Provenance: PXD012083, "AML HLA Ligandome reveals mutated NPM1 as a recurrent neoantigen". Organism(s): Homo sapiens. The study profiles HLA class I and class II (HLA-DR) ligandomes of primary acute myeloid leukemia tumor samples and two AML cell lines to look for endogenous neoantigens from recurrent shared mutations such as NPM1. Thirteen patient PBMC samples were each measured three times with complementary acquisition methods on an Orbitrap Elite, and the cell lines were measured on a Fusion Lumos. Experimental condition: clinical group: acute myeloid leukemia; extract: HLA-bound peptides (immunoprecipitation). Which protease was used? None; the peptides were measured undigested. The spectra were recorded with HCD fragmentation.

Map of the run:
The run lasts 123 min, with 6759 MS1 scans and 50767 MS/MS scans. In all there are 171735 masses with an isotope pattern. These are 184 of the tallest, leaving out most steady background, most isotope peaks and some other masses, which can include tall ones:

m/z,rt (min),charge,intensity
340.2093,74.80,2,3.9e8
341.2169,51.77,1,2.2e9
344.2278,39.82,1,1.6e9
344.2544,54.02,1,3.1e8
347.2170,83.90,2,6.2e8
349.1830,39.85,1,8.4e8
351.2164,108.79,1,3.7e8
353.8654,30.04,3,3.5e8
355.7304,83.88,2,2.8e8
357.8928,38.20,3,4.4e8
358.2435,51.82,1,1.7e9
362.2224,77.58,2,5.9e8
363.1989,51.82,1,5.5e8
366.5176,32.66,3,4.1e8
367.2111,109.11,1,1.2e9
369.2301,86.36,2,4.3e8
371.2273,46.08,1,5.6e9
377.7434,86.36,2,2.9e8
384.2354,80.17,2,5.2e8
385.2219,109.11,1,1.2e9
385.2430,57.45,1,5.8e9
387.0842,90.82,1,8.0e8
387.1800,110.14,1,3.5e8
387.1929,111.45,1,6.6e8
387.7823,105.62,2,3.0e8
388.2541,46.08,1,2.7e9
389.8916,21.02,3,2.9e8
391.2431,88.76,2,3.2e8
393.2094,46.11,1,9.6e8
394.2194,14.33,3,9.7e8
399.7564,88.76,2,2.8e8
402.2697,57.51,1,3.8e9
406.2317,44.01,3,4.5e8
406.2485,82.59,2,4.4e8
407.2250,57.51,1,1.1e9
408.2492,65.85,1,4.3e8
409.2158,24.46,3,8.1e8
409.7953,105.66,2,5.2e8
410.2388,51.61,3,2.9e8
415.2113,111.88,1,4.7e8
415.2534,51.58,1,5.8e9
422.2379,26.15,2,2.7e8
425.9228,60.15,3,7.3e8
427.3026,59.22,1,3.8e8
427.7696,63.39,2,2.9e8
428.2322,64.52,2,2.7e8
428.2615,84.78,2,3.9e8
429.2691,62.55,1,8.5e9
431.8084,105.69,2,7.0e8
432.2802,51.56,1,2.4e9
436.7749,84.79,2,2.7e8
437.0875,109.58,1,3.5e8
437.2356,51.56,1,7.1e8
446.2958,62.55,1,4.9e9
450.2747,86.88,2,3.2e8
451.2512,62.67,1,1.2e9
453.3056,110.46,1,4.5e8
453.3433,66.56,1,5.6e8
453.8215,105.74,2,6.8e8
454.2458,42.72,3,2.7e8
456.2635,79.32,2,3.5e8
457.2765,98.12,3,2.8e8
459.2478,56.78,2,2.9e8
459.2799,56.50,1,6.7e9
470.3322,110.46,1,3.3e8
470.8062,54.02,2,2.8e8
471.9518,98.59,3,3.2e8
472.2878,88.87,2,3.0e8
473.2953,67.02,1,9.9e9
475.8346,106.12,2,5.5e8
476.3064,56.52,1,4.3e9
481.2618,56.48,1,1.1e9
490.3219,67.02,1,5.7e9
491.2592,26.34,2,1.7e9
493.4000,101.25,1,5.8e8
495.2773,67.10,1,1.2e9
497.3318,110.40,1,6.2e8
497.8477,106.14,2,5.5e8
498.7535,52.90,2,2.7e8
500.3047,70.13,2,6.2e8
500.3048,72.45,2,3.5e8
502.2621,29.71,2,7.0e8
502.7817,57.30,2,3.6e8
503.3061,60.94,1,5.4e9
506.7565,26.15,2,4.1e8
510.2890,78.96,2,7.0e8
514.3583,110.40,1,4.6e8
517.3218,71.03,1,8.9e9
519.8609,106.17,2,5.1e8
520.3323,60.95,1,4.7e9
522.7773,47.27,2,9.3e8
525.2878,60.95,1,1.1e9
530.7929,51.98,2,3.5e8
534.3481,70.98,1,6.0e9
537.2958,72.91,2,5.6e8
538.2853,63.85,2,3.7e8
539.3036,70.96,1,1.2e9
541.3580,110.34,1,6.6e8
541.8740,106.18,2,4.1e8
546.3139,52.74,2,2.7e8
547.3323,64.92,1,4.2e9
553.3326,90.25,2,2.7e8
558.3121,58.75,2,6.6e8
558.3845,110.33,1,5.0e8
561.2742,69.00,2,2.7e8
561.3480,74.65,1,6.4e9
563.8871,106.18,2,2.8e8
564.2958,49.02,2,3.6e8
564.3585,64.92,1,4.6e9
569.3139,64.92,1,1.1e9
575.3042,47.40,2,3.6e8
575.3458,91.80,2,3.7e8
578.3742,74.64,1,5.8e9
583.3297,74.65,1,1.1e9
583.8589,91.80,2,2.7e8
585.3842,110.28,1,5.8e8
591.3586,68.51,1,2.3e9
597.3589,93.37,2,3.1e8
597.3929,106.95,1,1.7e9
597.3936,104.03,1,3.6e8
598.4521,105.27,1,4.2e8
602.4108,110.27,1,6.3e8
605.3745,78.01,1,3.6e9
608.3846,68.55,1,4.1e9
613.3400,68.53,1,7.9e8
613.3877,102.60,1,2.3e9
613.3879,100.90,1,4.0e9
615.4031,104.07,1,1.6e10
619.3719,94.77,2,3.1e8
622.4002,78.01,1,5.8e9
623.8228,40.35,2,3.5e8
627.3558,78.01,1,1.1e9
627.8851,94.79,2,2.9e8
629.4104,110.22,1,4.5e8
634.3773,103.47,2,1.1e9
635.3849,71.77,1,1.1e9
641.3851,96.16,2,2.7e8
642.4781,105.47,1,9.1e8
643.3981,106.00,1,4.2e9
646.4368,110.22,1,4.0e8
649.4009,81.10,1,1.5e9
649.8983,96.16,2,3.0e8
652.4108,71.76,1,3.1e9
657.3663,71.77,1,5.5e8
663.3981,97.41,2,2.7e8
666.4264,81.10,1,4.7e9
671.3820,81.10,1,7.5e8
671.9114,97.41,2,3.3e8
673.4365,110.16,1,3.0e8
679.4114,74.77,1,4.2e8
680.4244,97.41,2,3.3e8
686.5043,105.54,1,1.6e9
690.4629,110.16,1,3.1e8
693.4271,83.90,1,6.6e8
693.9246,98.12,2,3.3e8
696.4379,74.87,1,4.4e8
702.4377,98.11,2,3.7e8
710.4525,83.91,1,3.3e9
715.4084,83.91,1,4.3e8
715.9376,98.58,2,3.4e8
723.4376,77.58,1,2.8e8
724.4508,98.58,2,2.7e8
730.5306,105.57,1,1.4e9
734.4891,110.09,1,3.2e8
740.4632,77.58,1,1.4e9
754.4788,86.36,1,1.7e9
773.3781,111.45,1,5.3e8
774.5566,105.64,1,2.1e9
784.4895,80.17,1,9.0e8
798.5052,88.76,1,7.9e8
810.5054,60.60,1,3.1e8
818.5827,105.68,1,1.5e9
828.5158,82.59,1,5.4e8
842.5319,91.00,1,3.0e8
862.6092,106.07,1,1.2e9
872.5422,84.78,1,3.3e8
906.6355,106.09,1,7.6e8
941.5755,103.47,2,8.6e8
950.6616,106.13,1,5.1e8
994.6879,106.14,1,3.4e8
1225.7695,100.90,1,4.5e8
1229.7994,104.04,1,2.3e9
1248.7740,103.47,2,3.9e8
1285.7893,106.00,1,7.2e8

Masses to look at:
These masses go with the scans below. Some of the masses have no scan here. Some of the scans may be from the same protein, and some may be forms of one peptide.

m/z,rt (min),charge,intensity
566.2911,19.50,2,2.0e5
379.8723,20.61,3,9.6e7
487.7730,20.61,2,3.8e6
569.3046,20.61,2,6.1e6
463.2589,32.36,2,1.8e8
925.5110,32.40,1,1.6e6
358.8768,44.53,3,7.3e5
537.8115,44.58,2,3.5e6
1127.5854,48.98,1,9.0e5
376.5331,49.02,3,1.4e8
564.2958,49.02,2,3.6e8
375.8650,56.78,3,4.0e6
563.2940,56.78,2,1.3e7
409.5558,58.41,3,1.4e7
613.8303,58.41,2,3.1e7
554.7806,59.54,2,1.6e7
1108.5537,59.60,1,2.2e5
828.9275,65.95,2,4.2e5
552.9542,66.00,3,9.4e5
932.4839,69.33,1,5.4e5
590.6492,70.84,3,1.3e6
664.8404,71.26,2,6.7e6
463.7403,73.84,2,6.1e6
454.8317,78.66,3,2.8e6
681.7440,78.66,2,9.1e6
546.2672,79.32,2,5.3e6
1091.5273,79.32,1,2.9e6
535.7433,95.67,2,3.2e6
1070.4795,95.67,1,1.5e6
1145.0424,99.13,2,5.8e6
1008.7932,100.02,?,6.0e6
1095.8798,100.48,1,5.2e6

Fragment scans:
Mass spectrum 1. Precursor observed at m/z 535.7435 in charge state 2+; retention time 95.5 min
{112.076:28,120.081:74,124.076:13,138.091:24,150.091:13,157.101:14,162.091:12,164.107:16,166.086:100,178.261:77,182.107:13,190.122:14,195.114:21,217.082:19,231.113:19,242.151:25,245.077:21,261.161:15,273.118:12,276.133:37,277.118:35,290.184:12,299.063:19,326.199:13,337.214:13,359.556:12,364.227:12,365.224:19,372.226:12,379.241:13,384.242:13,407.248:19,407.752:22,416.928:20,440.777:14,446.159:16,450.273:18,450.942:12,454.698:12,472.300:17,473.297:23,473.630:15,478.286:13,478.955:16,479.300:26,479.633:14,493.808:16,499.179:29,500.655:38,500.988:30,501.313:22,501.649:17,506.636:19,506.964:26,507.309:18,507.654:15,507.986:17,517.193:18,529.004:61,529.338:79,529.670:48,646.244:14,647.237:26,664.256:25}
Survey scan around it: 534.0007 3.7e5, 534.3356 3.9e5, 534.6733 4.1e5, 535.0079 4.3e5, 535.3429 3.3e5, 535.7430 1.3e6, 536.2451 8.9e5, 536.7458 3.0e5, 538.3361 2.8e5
Labelled peaks: 166.086 y1 +F | 245.077 b2 +DE | 446.159 b4 +NS | 517.193 b5 +A | 664.256 b6 +F | 276.133 y2-H2O | 277.118 y2-NH3 | 499.179 b5-H2O | 646.244 b6-H2O | 647.237 b6-NH3 | 217.082 a2 | 273.118 int NSA | 120.081 imm(F)
Best match: DENSAFLQF (confidence 0.99)

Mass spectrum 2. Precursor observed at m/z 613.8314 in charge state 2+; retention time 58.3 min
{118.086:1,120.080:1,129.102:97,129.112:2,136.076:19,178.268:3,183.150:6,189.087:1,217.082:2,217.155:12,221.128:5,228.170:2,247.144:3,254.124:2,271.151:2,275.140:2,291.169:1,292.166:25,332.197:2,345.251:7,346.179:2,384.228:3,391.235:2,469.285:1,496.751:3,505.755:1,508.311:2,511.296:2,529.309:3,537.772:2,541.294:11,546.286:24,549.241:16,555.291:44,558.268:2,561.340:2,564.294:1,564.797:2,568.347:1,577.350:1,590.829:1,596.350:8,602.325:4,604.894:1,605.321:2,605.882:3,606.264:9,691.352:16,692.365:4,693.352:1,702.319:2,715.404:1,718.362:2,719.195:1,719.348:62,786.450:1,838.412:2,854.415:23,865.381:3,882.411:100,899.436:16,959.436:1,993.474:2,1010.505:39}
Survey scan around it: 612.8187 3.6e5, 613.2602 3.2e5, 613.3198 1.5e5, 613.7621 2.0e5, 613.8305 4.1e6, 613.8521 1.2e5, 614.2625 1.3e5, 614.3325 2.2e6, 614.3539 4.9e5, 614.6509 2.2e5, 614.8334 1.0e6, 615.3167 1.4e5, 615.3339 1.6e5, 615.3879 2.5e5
Labelled peaks: 118.086 y1 +V | 217.155 y2 +V | 345.251 y3 +K | 508.311 y4 +Y | 271.151 b2 +NR | 549.241 b4 +YD | 606.264 b5 +G | 719.348 b6 +I | 882.411 b7 +Y | 1010.505 b8 +K | 505.755 b8++ | 555.291 b9++ +V | 254.124 b2-NH3 | 702.319 b6-NH3 | 865.381 b7-NH3 | 993.474 b8-NH3 | 496.751 b8-H2O++ | 546.286 b9-H2O++ | 691.352 a6 | 854.415 a7 | 605.321 parent-NH3++ | 228.170 int KV | 292.166 int YK | 391.235 int YKV | 129.112 imm(R) | 136.076 imm(Y)
Best match: NRYDGIYKVV (confidence 0.99)

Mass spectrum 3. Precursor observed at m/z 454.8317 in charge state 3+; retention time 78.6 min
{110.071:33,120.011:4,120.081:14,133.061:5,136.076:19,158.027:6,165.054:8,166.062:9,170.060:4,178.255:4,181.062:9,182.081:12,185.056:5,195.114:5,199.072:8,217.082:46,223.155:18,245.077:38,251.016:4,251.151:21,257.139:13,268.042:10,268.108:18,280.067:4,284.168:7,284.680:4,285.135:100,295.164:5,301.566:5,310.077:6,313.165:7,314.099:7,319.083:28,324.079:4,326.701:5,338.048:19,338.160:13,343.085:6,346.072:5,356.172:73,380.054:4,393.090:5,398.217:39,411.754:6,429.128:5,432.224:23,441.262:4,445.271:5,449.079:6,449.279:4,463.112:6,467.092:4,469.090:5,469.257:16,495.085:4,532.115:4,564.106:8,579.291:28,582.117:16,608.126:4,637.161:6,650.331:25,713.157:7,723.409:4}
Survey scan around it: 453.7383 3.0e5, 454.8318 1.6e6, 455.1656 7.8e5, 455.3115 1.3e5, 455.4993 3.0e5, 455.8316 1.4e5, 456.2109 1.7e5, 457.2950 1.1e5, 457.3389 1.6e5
Labelled peaks: 182.081 y1 +Y | 295.164 y2 +I | 432.224 y3 +H | 579.291 y4 +F | 650.331 y5 +A | 713.157 b6 | 110.071 imm(H) | 120.081 imm(F) | 136.076 imm(Y)
Best match: CDECDM[+15.9949]AFHIY (confidence 0.99)

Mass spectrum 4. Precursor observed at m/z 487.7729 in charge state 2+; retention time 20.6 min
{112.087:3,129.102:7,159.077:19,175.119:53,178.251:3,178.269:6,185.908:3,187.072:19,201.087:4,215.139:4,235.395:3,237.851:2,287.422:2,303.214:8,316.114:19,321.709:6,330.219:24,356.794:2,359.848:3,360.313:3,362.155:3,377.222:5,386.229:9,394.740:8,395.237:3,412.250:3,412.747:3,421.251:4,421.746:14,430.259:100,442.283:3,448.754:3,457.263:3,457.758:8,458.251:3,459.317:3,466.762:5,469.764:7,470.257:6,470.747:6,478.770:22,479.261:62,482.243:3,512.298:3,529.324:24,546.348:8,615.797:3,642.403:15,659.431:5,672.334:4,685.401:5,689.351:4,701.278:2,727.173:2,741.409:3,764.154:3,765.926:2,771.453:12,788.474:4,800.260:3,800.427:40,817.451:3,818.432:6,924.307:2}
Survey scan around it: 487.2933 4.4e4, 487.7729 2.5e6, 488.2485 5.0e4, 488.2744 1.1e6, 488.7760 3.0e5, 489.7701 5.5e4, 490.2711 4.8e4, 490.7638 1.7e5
Labelled peaks: 175.119 y1 +R | 303.214 y2 +K | 459.317 y3 +R | 546.348 y4 +S | 659.431 y5 +I | 330.219 y5++ | 788.474 y6 +E | 394.740 y6++ | 430.259 y7++ +A | 187.072 b2 +DA | 316.114 b3 +E | 672.334 b6 +ISR | 800.427 b7 +K | 529.324 y4-NH3 | 642.403 y5-NH3 | 321.709 y5-NH3++ | 771.453 y6-NH3 | 386.229 y6-NH3++ | 421.251 y7-H2O++ | 421.746 y7-NH3++ | 159.077 a2 | 478.770 parent-H2O++ | 479.261 parent-NH3++ | 201.087 int AE | 112.087 imm(R-NH3)
Best match: DAEISRKR (confidence 0.99)

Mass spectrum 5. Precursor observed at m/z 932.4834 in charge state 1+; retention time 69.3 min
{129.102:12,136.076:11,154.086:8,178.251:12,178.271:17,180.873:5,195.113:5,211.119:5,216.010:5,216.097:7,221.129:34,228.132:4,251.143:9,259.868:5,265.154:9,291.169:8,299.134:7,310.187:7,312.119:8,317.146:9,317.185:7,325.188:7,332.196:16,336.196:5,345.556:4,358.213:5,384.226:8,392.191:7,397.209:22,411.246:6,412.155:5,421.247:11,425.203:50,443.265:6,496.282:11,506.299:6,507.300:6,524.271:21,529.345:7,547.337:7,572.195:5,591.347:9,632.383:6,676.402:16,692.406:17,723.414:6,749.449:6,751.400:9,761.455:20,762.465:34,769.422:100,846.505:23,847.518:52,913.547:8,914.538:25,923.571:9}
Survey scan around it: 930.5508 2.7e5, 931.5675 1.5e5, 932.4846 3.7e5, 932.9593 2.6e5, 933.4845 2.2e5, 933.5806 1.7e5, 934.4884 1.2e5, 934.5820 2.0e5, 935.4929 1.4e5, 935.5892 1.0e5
Labelled peaks: 692.406 y6 | 312.119 b3 +[-17.0265]-QEA | 425.203 b4 +L | 524.271 b5 +V | 751.400 b7 +AR | 397.209 a4 | 723.414 a7 | 136.076 imm(Y)
Best match: [-17.0265]-QEALVARY (confidence 0.95)

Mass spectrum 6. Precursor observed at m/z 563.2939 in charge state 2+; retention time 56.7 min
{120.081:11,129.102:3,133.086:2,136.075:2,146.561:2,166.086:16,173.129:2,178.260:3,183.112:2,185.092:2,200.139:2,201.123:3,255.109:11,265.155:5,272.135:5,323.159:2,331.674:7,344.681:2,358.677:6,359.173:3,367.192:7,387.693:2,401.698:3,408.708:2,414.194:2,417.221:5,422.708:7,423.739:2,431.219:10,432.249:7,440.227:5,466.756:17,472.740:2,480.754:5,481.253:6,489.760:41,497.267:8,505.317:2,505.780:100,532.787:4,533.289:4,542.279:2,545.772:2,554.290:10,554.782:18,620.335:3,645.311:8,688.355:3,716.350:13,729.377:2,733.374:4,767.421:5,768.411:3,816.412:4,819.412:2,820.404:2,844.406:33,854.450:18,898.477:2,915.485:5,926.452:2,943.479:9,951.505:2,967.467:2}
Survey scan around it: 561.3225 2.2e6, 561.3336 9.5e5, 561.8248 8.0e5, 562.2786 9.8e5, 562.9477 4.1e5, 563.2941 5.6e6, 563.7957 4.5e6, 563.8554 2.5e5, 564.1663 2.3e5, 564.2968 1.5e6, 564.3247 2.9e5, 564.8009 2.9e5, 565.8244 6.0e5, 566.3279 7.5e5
Labelled peaks: 166.086 y1 +F | 265.155 y2 +V | 767.421 y6 | 854.450 y7 +S | 505.780 y8++ +R | 272.135 b2 +DR | 331.674 b5++ +SFR | 733.374 b6 +A | 367.192 b6++ | 431.219 b7++ +Q | 480.754 b8++ +V | 497.267 y8-NH3++ | 255.109 b2-NH3 | 645.311 b5-NH3 | 323.159 b5-NH3++ | 716.350 b6-NH3 | 358.677 b6-NH3++ | 844.406 b7-NH3 | 422.708 b7-NH3++ | 943.479 b8-NH3 | 554.290 parent-H2O++ | 554.782 parent-NH3++ | 120.081 imm(F) | 481.253 b8++ 13C
Best match: DRSFRAQVF (confidence 0.99)

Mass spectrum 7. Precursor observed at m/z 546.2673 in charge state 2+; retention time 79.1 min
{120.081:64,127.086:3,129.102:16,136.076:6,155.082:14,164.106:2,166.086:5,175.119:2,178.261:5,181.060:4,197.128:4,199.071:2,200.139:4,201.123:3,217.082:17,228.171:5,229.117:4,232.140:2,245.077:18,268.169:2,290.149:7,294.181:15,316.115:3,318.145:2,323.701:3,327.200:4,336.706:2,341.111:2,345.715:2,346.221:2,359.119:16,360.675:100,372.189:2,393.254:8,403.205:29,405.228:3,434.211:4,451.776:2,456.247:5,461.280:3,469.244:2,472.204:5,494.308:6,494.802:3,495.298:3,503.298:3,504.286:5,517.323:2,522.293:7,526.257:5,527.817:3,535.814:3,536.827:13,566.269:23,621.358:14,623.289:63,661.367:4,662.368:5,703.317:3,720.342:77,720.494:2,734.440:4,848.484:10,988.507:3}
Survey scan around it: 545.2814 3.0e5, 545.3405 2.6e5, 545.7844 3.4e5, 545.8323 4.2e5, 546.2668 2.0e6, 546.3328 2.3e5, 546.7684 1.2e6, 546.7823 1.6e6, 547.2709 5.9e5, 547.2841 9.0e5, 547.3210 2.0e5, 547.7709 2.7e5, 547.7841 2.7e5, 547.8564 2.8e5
Labelled peaks: 175.119 y1 +R | 232.140 y2 +G | 403.205 y4 +GN | 566.269 y5 +Y | 623.289 y6 +G | 720.342 y7 +P | 360.675 y7++ | 434.211 y8++ +F | 372.189 b3 +[-17.0265]-QLF | 469.244 b4 +P | 703.317 y7-NH3 | 197.128 a2 | 127.086 int PG-CO | 155.082 int PG | 318.145 int PGY | 120.081 imm(F) | 136.076 imm(Y)
Best match: [-17.0265]-QLFPGYGNGR (confidence 0.99)
Apparently also in the isolation window: DENLVEVKF, charge 2, m/z 546.78; its peaks: 166.086 y1 | 245.077 b2 | 294.181 y2 | 359.119 b3 | 472.204 b4 | 522.293 y4 | 621.358 y5 | 734.440 y6 | 848.484 y7

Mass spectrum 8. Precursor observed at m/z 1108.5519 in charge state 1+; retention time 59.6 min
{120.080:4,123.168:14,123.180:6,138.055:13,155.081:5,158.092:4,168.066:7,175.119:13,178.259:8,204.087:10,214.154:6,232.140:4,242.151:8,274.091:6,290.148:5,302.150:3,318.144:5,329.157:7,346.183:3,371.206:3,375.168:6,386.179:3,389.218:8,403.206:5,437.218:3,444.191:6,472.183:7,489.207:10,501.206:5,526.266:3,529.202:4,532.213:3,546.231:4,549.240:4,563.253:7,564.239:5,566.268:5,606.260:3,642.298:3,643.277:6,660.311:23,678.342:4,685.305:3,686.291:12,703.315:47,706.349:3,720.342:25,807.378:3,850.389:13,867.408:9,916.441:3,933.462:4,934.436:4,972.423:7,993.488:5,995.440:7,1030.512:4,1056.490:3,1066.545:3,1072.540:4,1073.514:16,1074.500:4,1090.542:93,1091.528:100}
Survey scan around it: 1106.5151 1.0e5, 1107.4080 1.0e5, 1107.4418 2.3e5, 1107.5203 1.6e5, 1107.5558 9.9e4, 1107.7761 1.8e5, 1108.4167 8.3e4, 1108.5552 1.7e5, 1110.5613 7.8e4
Compared with scan 7, this peptide measures about 17.02 Da heavier. Recurring here: scan 7's y1, y2, y4, y5 and y7. Moved by the same mass: scan 7's b3 to 389.218.
Labelled peaks: 175.119 y1 +R | 232.140 y2 +G | 346.183 y3 +N | 403.206 y4 +G | 566.268 y5 +Y | 720.342 y7 +PG | 867.408 y8 +F | 242.151 b2 +QL | 389.218 b3 +F | 706.349 b6 +PGY | 934.436 b9 +GNG | 549.240 y5-NH3 | 606.260 y6-NH3 | 703.315 y7-NH3 | 850.389 y8-NH3 | 526.266 b5-NH3 | 916.441 b9-H2O | 214.154 a2 | 1090.542 parent-H2O | 1091.528 parent-NH3 | 155.081 int PG | 302.150 int FPG | 318.144 int PGY | 375.168 int PGYG | 489.207 int PGYGN | 546.231 int PGYGNG | 120.080 imm(F)
Best match: QLFPGYGNGR (confidence 0.99)

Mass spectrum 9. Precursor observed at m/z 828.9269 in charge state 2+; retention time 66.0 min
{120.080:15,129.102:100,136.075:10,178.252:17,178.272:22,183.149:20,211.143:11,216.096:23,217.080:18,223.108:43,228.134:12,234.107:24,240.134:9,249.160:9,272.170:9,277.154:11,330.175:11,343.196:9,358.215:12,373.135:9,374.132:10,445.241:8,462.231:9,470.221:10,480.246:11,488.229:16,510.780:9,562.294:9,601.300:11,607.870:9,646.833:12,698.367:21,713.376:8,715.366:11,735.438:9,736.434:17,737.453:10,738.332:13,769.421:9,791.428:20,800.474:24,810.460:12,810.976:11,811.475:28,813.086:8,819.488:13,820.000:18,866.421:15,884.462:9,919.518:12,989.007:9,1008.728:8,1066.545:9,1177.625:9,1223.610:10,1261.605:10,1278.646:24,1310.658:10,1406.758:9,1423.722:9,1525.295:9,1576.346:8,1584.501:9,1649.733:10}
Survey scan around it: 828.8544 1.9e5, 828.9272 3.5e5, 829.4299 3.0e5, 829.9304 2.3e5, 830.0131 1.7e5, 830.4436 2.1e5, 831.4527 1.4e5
Labelled peaks: 234.107 y2 +NT | 791.428 y7 | 919.518 y8 +K | 1177.625 y10 +EE | 1278.646 y11 +T | 1406.758 y12 +K | 480.246 b4 | 738.332 b6 +EE | 866.421 b7 +K | 1223.610 b10 +PIF | 1310.658 b11 +S | 1423.722 b12 +L | 216.096 y2-H2O | 217.080 y2-NH3 | 462.231 b4-H2O | 646.833 b11-H2O++ | 223.108 a2 | 445.241 int PIFS | 120.080 imm(F) | 136.075 imm(Y)
Best match: SYKTEEKPIFSLNT (confidence 0.99)

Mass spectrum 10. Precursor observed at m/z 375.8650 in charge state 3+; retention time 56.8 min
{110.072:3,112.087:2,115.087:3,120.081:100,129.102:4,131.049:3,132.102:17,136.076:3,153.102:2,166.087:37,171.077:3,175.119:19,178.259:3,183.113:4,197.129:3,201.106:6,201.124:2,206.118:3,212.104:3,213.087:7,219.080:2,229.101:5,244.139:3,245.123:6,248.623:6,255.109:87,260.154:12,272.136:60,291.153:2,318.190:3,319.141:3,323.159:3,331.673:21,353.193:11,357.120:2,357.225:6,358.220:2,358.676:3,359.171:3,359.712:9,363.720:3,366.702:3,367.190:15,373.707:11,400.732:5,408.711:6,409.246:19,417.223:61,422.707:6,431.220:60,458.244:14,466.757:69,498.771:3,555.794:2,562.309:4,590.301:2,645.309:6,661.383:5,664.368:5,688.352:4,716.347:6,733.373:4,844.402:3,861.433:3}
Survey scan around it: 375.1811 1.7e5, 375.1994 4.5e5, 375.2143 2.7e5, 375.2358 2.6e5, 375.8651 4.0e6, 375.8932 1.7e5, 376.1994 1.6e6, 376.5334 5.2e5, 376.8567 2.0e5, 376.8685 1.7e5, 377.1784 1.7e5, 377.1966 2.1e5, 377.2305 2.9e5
The same neutral mass as scan 6, at another charge and at about the same time. The peaks in common include scan 6's b2, b5++, b6, b6++, b7++ and y1.
Labelled peaks: 166.087 y1 +F | 272.136 b2 +DR | 359.171 b3 +S | 331.673 b5++ +FR | 733.373 b6 +A | 367.190 b6++ | 861.433 b7 +Q | 431.220 b7++ | 255.109 b2-NH3 | 645.309 b5-NH3 | 323.159 b5-NH3++ | 716.347 b6-NH3 | 358.676 b6-NH3++ | 844.402 b7-NH3 | 422.707 b7-NH3++ | 244.139 a2 | 112.087 imm(R-NH3) | 120.081 imm(F)
Best match: DRSFRAQVF (confidence 0.99)

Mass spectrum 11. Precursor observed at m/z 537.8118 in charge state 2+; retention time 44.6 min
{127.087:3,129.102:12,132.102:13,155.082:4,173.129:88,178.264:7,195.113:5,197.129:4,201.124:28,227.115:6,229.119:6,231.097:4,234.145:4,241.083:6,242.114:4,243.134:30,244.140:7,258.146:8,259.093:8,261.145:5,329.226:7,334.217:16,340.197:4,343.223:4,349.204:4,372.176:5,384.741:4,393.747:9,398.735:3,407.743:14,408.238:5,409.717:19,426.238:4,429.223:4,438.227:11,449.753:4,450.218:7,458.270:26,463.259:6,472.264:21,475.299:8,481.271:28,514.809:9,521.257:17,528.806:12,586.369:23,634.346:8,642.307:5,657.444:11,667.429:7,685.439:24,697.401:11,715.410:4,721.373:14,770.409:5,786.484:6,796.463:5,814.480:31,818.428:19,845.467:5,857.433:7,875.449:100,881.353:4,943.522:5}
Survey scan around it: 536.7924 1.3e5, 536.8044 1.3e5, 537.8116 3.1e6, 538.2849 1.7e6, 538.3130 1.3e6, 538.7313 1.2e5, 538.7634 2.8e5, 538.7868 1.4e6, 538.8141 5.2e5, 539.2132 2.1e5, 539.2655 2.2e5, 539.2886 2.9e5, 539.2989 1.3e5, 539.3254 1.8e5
Labelled peaks: 132.102 y1 +L | 261.145 y2 +E | 244.140 b2 +SR | 458.270 b4 +LT | 586.369 b5 +K | 685.439 b6 +V | 343.223 b6++ | 814.480 b7 +E | 407.743 b7++ | 943.522 b8 +E | 472.264 b8++ | 243.134 y2-H2O | 372.176 y3-H2O | 227.115 b2-NH3 | 340.197 b3-NH3 | 667.429 b6-H2O | 334.217 b6-H2O++ | 796.463 b7-H2O | 398.735 b7-H2O++ | 463.259 b8-H2O++ | 329.226 a3 | 657.444 a6 | 786.484 a7 | 528.806 parent-H2O++
Best match: SRLTKVEEL (confidence 0.99)

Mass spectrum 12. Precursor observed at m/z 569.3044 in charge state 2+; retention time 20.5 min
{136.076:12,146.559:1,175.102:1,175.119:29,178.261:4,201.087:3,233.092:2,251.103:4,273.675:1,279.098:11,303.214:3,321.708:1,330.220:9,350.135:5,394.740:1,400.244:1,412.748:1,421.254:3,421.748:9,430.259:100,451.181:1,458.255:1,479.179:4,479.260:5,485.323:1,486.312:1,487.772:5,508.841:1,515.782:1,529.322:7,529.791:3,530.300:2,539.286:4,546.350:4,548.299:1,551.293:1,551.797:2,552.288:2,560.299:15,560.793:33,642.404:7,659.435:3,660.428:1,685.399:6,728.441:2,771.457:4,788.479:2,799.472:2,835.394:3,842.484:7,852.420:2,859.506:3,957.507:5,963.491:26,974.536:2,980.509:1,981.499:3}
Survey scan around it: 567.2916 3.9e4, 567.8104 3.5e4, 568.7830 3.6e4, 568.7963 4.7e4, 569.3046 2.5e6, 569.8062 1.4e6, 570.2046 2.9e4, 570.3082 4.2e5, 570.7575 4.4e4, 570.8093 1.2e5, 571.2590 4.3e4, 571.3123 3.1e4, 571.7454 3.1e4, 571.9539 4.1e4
Relative to scan 4, this peptide measures about 163.06 Da heavier. The peaks in common include scan 4's y1, y2, y4, y5, y5++, y6, y6++ and y7++. Moved by the same mass: scan 4's b2 to 350.135 (b3 here), b3 to 479.179 (b4 here), b6 to 835.394 (b7 here), b7 to 963.491 (b8 here).
Labelled peaks: 175.119 y1 +R | 303.214 y2 +K | 546.350 y4 +SR | 273.675 y4++ | 659.435 y5 +I | 330.220 y5++ | 788.479 y6 +E | 394.740 y6++ | 859.506 y7 +A | 430.259 y7++ | 974.536 y8 +D | 487.772 y8++ | 279.098 b2 +YD | 350.135 b3 +A | 479.179 b4 +E | 835.394 b7 +ISR | 963.491 b8 +K | 529.322 y4-NH3 | 642.404 y5-NH3 | 321.708 y5-NH3++ | 771.457 y6-NH3 | 842.484 y7-NH3 | 421.254 y7-H2O++ | 421.748 y7-NH3++ | 957.507 y8-NH3 | 479.260 y8-NH3++ | 251.103 a2 | 451.181 a4 | 560.299 parent-H2O++ | 560.793 parent-NH3++ | 201.087 int AE | 485.323 int ISRK | 136.076 imm(Y)
Best match: YDAEISRKR (confidence 0.99)

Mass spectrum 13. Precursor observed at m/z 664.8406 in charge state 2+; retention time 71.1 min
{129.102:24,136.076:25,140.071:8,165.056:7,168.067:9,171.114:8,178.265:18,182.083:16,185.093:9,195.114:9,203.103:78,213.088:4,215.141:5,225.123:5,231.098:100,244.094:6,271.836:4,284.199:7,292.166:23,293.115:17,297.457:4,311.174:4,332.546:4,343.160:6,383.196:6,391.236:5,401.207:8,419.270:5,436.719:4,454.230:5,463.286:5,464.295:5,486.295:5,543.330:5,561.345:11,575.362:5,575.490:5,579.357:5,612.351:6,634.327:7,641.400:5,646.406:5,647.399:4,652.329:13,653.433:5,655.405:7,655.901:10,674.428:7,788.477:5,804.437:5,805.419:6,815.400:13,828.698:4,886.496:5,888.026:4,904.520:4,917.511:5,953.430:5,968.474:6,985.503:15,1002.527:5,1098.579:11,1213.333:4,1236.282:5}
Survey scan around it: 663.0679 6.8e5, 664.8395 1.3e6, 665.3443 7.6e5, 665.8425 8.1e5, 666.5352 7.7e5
Labelled peaks: 182.083 y1 +Y | 652.329 y5 | 815.400 y6 +Y | 985.503 y8 +GL | 1098.579 y9 +L | 231.098 b2 +TE | 401.207 b4 +LG | 904.520 b8 | 293.115 y2-H2O | 634.327 y5-H2O | 968.474 y8-NH3 | 213.088 b2-H2O | 383.196 b4-H2O | 886.496 b8-H2O | 203.103 a2 | 171.114 int LG | 244.094 int NE | 284.199 int LGL | 292.166 int YK | 343.160 int VNE | 391.236 int YKV | 136.076 imm(Y)
Best match: TELGLYKVNEY (confidence 0.99)

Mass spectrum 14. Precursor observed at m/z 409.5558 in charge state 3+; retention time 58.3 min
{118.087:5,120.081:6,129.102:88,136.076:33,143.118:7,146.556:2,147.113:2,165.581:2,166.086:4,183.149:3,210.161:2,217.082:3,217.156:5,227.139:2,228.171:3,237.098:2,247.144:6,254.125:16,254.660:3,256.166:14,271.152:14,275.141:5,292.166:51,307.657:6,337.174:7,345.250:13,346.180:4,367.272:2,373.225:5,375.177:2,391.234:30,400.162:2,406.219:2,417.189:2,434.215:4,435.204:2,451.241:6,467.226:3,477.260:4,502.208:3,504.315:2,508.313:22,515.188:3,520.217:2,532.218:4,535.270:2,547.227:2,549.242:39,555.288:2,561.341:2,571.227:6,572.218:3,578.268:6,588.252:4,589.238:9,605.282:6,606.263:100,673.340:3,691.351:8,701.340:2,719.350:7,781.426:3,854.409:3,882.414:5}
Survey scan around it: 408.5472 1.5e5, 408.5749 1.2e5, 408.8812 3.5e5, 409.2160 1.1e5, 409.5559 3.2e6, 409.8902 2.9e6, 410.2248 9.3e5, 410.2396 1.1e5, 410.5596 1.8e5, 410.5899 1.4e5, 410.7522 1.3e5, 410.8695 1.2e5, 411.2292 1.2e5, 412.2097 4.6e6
The same neutral mass as scan 2, in a different charge state and at about the same time. Shared peaks include that scan's b5, b6, b7, b9++, y1, y2, y3 and y4.
Labelled peaks: 118.087 y1 +V | 217.156 y2 +V | 345.250 y3 +K | 508.313 y4 +Y | 254.660 y4++ | 271.152 b2 +NR | 434.215 b3 +Y | 549.242 b4 +D | 606.263 b5 +G | 719.350 b6 +I | 882.414 b7 +Y | 555.288 b9++ +KV | 254.125 b2-NH3 | 417.189 b3-NH3 | 532.218 b4-NH3 | 588.252 b5-H2O | 589.238 b5-NH3 | 701.340 b6-H2O | 406.219 a3 | 578.268 a5 | 691.351 a6 | 228.171 int KV | 292.166 int YK | 391.234 int YKV | 504.315 int IYKV | 136.076 imm(Y)
Best match: NRYDGIYKVV (confidence 0.99)

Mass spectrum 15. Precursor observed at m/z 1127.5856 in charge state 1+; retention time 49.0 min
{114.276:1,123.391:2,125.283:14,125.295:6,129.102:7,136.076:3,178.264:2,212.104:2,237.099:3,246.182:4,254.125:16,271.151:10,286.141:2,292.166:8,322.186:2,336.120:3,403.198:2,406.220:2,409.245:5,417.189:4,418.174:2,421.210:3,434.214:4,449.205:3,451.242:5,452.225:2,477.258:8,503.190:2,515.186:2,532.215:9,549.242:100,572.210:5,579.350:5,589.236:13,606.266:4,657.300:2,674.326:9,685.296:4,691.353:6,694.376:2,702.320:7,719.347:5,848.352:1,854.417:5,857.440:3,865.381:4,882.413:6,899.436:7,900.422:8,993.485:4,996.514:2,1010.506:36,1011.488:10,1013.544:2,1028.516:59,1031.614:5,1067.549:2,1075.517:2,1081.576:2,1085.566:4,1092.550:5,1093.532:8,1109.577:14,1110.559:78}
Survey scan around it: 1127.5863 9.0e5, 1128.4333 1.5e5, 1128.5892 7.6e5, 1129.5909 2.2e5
Compared with scan 14, the neutral mass is about 99.07 Da lighter. Recurring here: that scan's b2, b3, b4, b5, b6 and b7. Moved by the same mass: scan 14's y3 to 246.182 (y2 here), y4 to 409.245 (y3 here).
Labelled peaks: 246.182 y2 +KV | 409.245 y3 +Y | 579.350 y5 +GI | 694.376 y6 +D | 857.440 y7 +Y | 1013.544 y8 +R | 271.151 b2 +NR | 434.214 b3 +Y | 549.242 b4 +D | 606.266 b5 +G | 719.347 b6 +I | 882.413 b7 +Y | 1010.506 b8 +K | 996.514 y8-NH3 | 532.215 b4-NH3 | 589.236 b5-NH3 | 702.320 b6-NH3 | 865.381 b7-NH3 | 993.485 b8-NH3 | 406.220 a3 | 691.353 a6 | 854.417 a7 | 1109.577 parent-H2O | 1110.559 parent-NH3 | 286.141 int DGI | 292.166 int YK | 336.120 int YDG | 449.205 int YDGI | 136.076 imm(Y)
Best match: NRYDGIYKV (confidence 0.99)

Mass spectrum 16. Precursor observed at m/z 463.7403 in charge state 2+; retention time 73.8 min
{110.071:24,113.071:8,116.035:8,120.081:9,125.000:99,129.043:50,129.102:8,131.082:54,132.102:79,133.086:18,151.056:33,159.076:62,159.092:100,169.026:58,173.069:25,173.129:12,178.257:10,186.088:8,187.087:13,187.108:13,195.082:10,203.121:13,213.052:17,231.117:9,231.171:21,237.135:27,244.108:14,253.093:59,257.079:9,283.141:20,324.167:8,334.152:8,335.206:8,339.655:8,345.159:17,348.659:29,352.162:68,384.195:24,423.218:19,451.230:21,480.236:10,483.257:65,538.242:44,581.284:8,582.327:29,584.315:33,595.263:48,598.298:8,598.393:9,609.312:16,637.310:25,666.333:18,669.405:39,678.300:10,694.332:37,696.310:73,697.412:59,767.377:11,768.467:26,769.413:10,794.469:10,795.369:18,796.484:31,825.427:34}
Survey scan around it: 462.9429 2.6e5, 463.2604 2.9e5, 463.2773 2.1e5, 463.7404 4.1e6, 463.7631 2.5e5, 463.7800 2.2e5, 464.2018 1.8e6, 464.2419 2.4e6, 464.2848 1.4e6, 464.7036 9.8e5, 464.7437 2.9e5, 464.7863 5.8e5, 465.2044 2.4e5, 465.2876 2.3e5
Labelled peaks: 132.102 y1 +L | 231.171 y2 +V | 483.257 y4 +HD | 582.327 y5 +V | 825.427 y7 +GW | 159.076 b2 +TG | 345.159 b3 +W | 581.284 b5 +VH | 696.310 b6 +D | 348.659 b6++ | 678.300 b6-H2O | 339.655 b6-H2O++ | 131.082 a2 | 352.162 int VHD | 451.230 int VHDV | 480.236 int GWVH | 538.242 int WVHD | 110.071 imm(H) | 159.092 imm(W)
Best match: TGWVHDVL (confidence 0.99)

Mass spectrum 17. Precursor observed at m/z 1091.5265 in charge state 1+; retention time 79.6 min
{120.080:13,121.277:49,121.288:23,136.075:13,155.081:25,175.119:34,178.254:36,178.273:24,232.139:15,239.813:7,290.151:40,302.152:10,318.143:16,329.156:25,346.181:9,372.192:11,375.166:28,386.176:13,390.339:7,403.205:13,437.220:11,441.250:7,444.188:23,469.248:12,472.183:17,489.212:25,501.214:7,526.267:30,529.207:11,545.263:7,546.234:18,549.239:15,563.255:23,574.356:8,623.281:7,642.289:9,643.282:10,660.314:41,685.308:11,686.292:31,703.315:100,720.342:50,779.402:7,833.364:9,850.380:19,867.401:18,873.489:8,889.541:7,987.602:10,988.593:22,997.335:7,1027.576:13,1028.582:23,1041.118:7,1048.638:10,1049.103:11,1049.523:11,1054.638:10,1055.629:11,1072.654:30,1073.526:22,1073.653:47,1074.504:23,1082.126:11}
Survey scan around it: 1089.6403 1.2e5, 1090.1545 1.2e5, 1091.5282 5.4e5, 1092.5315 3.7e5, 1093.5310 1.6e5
Same neutral mass as scan 7, in a different charge state and at about the same time. Recurring here: scan 7's b3, b4, y1, y2, y4, y6 and y7.
Labelled peaks: 175.119 y1 +R | 232.139 y2 +G | 346.181 y3 +N | 403.205 y4 +G | 623.281 y6 +GY | 720.342 y7 +P | 867.401 y8 +F | 372.192 b3 +[-17.0265]-QLF | 469.248 b4 +P | 526.267 b5 +G | 549.239 y5-NH3 | 703.315 y7-NH3 | 850.380 y8-NH3 | 441.250 a4 | 1073.526 parent-H2O | 1074.504 parent-NH3 | 302.152 int FPG | 318.143 int PGY | 375.166 int PGYG | 489.212 int PGYGN | 546.234 int PGYGNG | 120.080 imm(F) | 136.075 imm(Y)
Best match: [-17.0265]-QLFPGYGNGR (confidence 0.99)

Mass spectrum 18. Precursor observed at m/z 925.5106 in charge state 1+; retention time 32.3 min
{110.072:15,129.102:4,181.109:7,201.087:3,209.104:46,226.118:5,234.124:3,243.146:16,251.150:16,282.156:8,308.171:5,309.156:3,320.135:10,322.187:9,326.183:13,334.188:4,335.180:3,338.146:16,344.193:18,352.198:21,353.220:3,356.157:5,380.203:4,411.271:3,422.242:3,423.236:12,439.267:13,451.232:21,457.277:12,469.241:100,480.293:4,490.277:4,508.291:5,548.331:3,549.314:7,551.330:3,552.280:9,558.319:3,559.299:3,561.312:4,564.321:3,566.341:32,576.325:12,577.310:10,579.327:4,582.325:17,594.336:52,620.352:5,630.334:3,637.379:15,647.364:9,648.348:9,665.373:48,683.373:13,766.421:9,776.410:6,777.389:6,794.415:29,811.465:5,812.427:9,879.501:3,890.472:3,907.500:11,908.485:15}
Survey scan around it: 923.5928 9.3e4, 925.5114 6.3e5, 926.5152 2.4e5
Labelled peaks: 469.241 y4 | 582.325 y5 +I | 683.373 y6 +T | 811.465 y7 +K | 243.146 b2 +NK | 344.193 b3 +T | 457.277 b4 +I | 594.336 b5 +H | 665.373 b6 +A | 794.415 b7 +E | 451.232 y4-H2O | 439.267 b4-H2O | 576.325 b5-H2O | 577.310 b5-NH3 | 647.364 b6-H2O | 648.348 b6-NH3 | 776.410 b7-H2O | 777.389 b7-NH3 | 566.341 a5 | 637.379 a6 | 766.421 a7 | 907.500 parent-H2O | 908.485 parent-NH3 | 181.109 int HA-CO | 201.087 int AE | 209.104 int HA | 251.150 int IH | 320.135 int HAE-H2O | 322.187 int IHA | 334.188 int TIH-H2O | 338.146 int HAE | 352.198 int TIH | 423.236 int TIHA | 480.293 int KTIH | 110.072 imm(H)
Best match: NKTIHAEL (confidence 0.99)

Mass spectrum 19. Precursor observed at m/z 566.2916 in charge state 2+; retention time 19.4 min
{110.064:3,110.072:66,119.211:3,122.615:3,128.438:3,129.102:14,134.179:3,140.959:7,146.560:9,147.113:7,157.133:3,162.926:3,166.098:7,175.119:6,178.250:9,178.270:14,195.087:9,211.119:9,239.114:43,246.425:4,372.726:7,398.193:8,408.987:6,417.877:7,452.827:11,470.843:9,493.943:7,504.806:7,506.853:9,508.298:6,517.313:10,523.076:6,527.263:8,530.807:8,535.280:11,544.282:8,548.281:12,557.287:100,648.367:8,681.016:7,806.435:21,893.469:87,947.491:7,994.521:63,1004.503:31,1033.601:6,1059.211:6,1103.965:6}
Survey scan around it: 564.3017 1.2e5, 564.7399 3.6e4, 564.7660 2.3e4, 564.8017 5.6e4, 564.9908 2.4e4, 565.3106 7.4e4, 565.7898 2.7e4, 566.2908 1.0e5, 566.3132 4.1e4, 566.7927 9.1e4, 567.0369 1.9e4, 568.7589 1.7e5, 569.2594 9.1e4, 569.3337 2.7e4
Labelled peaks: 175.119 y1 +R | 648.367 y6 | 806.435 y8 +SA | 893.469 y9 +S | 994.521 y10 +T | 239.114 b2 +HT | 211.119 a2 | 557.287 parent-H2O++ | 110.072 imm(H)
Best match: HTSSASVTSVR (confidence 0.95)

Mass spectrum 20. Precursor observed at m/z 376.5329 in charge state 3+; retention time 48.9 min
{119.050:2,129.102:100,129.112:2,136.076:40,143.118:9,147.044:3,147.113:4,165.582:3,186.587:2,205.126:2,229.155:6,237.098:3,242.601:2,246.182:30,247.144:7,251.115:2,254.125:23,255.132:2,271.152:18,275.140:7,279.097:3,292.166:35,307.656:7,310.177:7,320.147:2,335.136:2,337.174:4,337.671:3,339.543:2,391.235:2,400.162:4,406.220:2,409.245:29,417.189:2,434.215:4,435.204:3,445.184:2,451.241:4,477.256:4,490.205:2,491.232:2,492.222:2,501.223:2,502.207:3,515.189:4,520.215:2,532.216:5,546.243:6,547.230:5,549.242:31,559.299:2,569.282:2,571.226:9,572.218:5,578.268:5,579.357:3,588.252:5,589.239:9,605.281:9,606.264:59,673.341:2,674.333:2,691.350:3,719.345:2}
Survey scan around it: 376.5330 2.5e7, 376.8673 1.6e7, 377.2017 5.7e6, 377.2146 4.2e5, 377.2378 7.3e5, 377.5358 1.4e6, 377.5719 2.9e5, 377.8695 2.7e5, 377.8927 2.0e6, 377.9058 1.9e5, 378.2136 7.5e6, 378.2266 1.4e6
The same neutral mass as scan 15, in a different charge state and at about the same time. Shared peaks include scan 15's b2, b3, b4, b5, b6, y2 and y3.
Labelled peaks: 246.182 y2 +KV | 409.245 y3 +Y | 205.126 y3++ | 271.152 b2 +NR | 434.215 b3 +Y | 549.242 b4 +D | 606.264 b5 +G | 719.345 b6 +I | 229.155 y2-NH3 | 391.235 y3-H2O | 254.125 b2-NH3 | 417.189 b3-NH3 | 532.216 b4-NH3 | 588.252 b5-H2O | 589.239 b5-NH3 | 406.220 a3 | 578.268 a5 | 691.350 a6 | 279.097 int YD | 292.166 int YK | 492.222 int RYDG | 136.076 imm(Y)
Best match: NRYDGIYKV (confidence 0.99)

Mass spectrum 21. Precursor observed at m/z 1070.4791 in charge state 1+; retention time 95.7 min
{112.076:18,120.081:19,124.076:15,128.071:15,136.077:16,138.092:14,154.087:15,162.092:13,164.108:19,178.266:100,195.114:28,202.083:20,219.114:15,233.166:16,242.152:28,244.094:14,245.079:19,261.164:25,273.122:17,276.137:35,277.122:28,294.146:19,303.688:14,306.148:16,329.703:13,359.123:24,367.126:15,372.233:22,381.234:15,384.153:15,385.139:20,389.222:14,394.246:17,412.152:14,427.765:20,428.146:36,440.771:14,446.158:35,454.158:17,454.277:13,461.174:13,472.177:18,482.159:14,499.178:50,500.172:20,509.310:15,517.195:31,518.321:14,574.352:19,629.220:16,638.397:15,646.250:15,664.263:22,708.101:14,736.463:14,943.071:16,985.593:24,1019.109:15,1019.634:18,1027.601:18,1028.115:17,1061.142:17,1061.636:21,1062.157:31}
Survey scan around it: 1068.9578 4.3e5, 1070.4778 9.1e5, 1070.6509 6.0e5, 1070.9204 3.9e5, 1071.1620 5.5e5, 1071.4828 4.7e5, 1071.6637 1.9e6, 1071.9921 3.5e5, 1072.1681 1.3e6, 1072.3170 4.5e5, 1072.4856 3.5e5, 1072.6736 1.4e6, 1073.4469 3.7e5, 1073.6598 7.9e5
Same neutral mass as scan 1, at another charge and at about the same time. Recurring here: that scan's b2, b4, b5 and b6.
Labelled peaks: 294.146 y2 +QF | 245.079 b2 +DE | 359.123 b3 +N | 446.158 b4 +S | 517.195 b5 +A | 664.263 b6 +F | 276.137 y2-H2O | 389.222 y3-H2O | 428.146 b4-H2O | 499.178 b5-H2O | 500.172 b5-NH3 | 646.250 b6-H2O | 273.122 int NSA | 306.148 int SAF | 120.081 imm(F)
Best match: DENSAFLQF (confidence 0.99)

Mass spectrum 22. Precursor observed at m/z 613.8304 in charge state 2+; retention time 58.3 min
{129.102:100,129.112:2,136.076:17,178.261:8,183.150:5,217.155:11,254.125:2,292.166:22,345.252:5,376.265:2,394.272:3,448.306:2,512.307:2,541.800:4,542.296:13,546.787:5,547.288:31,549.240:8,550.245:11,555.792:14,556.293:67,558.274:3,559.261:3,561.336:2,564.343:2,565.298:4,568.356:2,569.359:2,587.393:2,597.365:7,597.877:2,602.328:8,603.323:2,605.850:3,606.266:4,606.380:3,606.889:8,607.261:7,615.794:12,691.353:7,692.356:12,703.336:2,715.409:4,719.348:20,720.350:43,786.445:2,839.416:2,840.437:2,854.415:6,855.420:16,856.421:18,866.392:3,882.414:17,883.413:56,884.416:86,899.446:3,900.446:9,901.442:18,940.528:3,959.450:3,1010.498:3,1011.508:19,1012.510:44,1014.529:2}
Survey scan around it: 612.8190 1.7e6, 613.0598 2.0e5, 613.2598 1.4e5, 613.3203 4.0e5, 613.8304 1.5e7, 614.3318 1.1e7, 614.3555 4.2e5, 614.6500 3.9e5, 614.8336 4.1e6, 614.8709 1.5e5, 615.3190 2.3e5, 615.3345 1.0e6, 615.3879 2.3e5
Same neutral mass as scan 14, in a different charge state and at about the same time. Shared peaks include scan 14's b4, b5, b6, b7, y2 and y3.
Labelled peaks: 217.155 y2 +VV | 345.252 y3 +K | 549.240 b4 | 606.266 b5 +G | 719.348 b6 +I | 882.414 b7 +Y | 1010.498 b8 +K | 254.125 b2-NH3 | 546.787 b9-NH3++ | 691.353 a6 | 854.415 a7 | 129.112 imm(R) | 136.076 imm(Y)
Best match: NRYDGIYKVV (confidence 0.90)

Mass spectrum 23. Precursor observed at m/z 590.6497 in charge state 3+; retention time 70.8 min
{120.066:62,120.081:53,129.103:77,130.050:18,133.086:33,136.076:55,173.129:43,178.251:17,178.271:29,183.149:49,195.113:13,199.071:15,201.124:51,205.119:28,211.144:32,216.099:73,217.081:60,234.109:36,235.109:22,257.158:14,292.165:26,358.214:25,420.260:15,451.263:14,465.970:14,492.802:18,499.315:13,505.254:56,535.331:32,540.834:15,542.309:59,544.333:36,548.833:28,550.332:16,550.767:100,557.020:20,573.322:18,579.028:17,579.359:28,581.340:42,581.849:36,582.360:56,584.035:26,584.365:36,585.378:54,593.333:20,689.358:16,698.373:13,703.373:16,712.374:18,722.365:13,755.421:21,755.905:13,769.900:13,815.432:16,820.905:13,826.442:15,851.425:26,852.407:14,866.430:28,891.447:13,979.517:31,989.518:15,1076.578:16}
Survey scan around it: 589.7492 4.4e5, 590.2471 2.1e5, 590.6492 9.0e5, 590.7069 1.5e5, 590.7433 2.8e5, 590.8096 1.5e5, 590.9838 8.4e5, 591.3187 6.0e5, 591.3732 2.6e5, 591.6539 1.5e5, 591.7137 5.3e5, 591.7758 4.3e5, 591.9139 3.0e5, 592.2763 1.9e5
Compared with scan 9, the neutral mass is about 113.09 Da heavier. Recurring here: that scan's y2. Moved by the same mass: scan 9's b4 to 593.333 (b5 here), b6 to 851.425 (b7 here), b7 to 979.517 (b8 here).
Labelled peaks: 120.066 y1 +T | 234.109 y2 +N | 201.124 b2 +IS | 593.333 b5 +YKT | 722.365 b6 +E | 851.425 b7 +E | 979.517 b8 +K | 1076.578 b9 +P | 712.374 b12++ +IFS | 216.099 y2-H2O | 217.081 y2-NH3 | 451.263 y8-H2O++ | 703.373 b12-H2O++ | 173.129 a2 | 358.214 int PIF | 120.081 imm(F) | 136.076 imm(Y)
Best match: ISYKTEEKPIFSLNT (confidence 0.99)

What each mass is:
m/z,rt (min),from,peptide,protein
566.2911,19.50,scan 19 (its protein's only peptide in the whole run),HTSSASVTSVR,TMEM39B (rests on one peptide)
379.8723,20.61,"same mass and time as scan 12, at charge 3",YDAEISRKR,UHRF1
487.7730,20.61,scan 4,DAEISRKR,UHRF1
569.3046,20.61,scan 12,YDAEISRKR,UHRF1
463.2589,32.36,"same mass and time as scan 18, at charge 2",NKTIHAEL,FKBP8
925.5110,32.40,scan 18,NKTIHAEL,FKBP8
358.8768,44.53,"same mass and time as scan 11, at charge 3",SRLTKVEEL,UHRF1
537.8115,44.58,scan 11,SRLTKVEEL,UHRF1
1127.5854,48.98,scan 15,NRYDGIYKV,UHRF1 (or a close relative)
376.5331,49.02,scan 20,NRYDGIYKV,UHRF1 (or a close relative)
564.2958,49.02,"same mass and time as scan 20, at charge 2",NRYDGIYKV,UHRF1 (or a close relative)
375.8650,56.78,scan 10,DRSFRAQVF,UHRF1
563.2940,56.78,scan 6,DRSFRAQVF,UHRF1
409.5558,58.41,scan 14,NRYDGIYKVV,UHRF1 (or a close relative)
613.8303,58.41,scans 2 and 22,NRYDGIYKVV,UHRF1 (or a close relative)
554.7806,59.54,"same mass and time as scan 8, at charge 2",QLFPGYGNGR,UHRF1
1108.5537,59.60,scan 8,QLFPGYGNGR,UHRF1
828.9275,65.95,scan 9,SYKTEEKPIFSLNT,ATP5F1C
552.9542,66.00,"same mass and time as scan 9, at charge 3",SYKTEEKPIFSLNT,ATP5F1C
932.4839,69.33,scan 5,[-17.0265]-QEALVARY,SPTAN1
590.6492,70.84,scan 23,ISYKTEEKPIFSLNT,ATP5F1C
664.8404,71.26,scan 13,TELGLYKVNEY,UHRF1
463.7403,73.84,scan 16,TGWVHDVL,CTSC
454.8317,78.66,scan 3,CDECDM[+15.9949]AFHIY,UHRF1
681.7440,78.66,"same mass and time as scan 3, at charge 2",CDECDM[+15.9949]AFHIY,UHRF1
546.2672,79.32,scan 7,[-17.0265]-QLFPGYGNGR,UHRF1
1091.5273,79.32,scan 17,[-17.0265]-QLFPGYGNGR,UHRF1
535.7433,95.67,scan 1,DENSAFLQF,SPTAN1
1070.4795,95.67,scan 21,DENSAFLQF,SPTAN1
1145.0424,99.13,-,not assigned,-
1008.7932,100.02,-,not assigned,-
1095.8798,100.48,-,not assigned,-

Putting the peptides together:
- Scans 1, 5 and 21: 2 peptides of Spectrin alpha chain, non-erythrocytic 1 (SPTAN1, Q13813). These scans cover residues 759-766 and 1973-1981 of its 2472 residues.
- Scans 2, 3, 4, 6, 7, 8, 10, 11, 12, 13, 14, 15, 17, 20 and 22: 9 peptides of E3 ubiquitin-protein ligase UHRF1 (UHRF1, Q96T88). These scans cover residues 20-28, 130-140, 239-247, 333-343, 553-562, 749-757 and 784-793 of its 793 residues. 2 of the peptides could also come from a close relative.
- Scans 9 and 23: 2 peptides of ATP synthase F(1) complex subunit gamma, mitochondrial (ATP5F1C, P36542). These scans cover residues 194-208 of its 298 residues.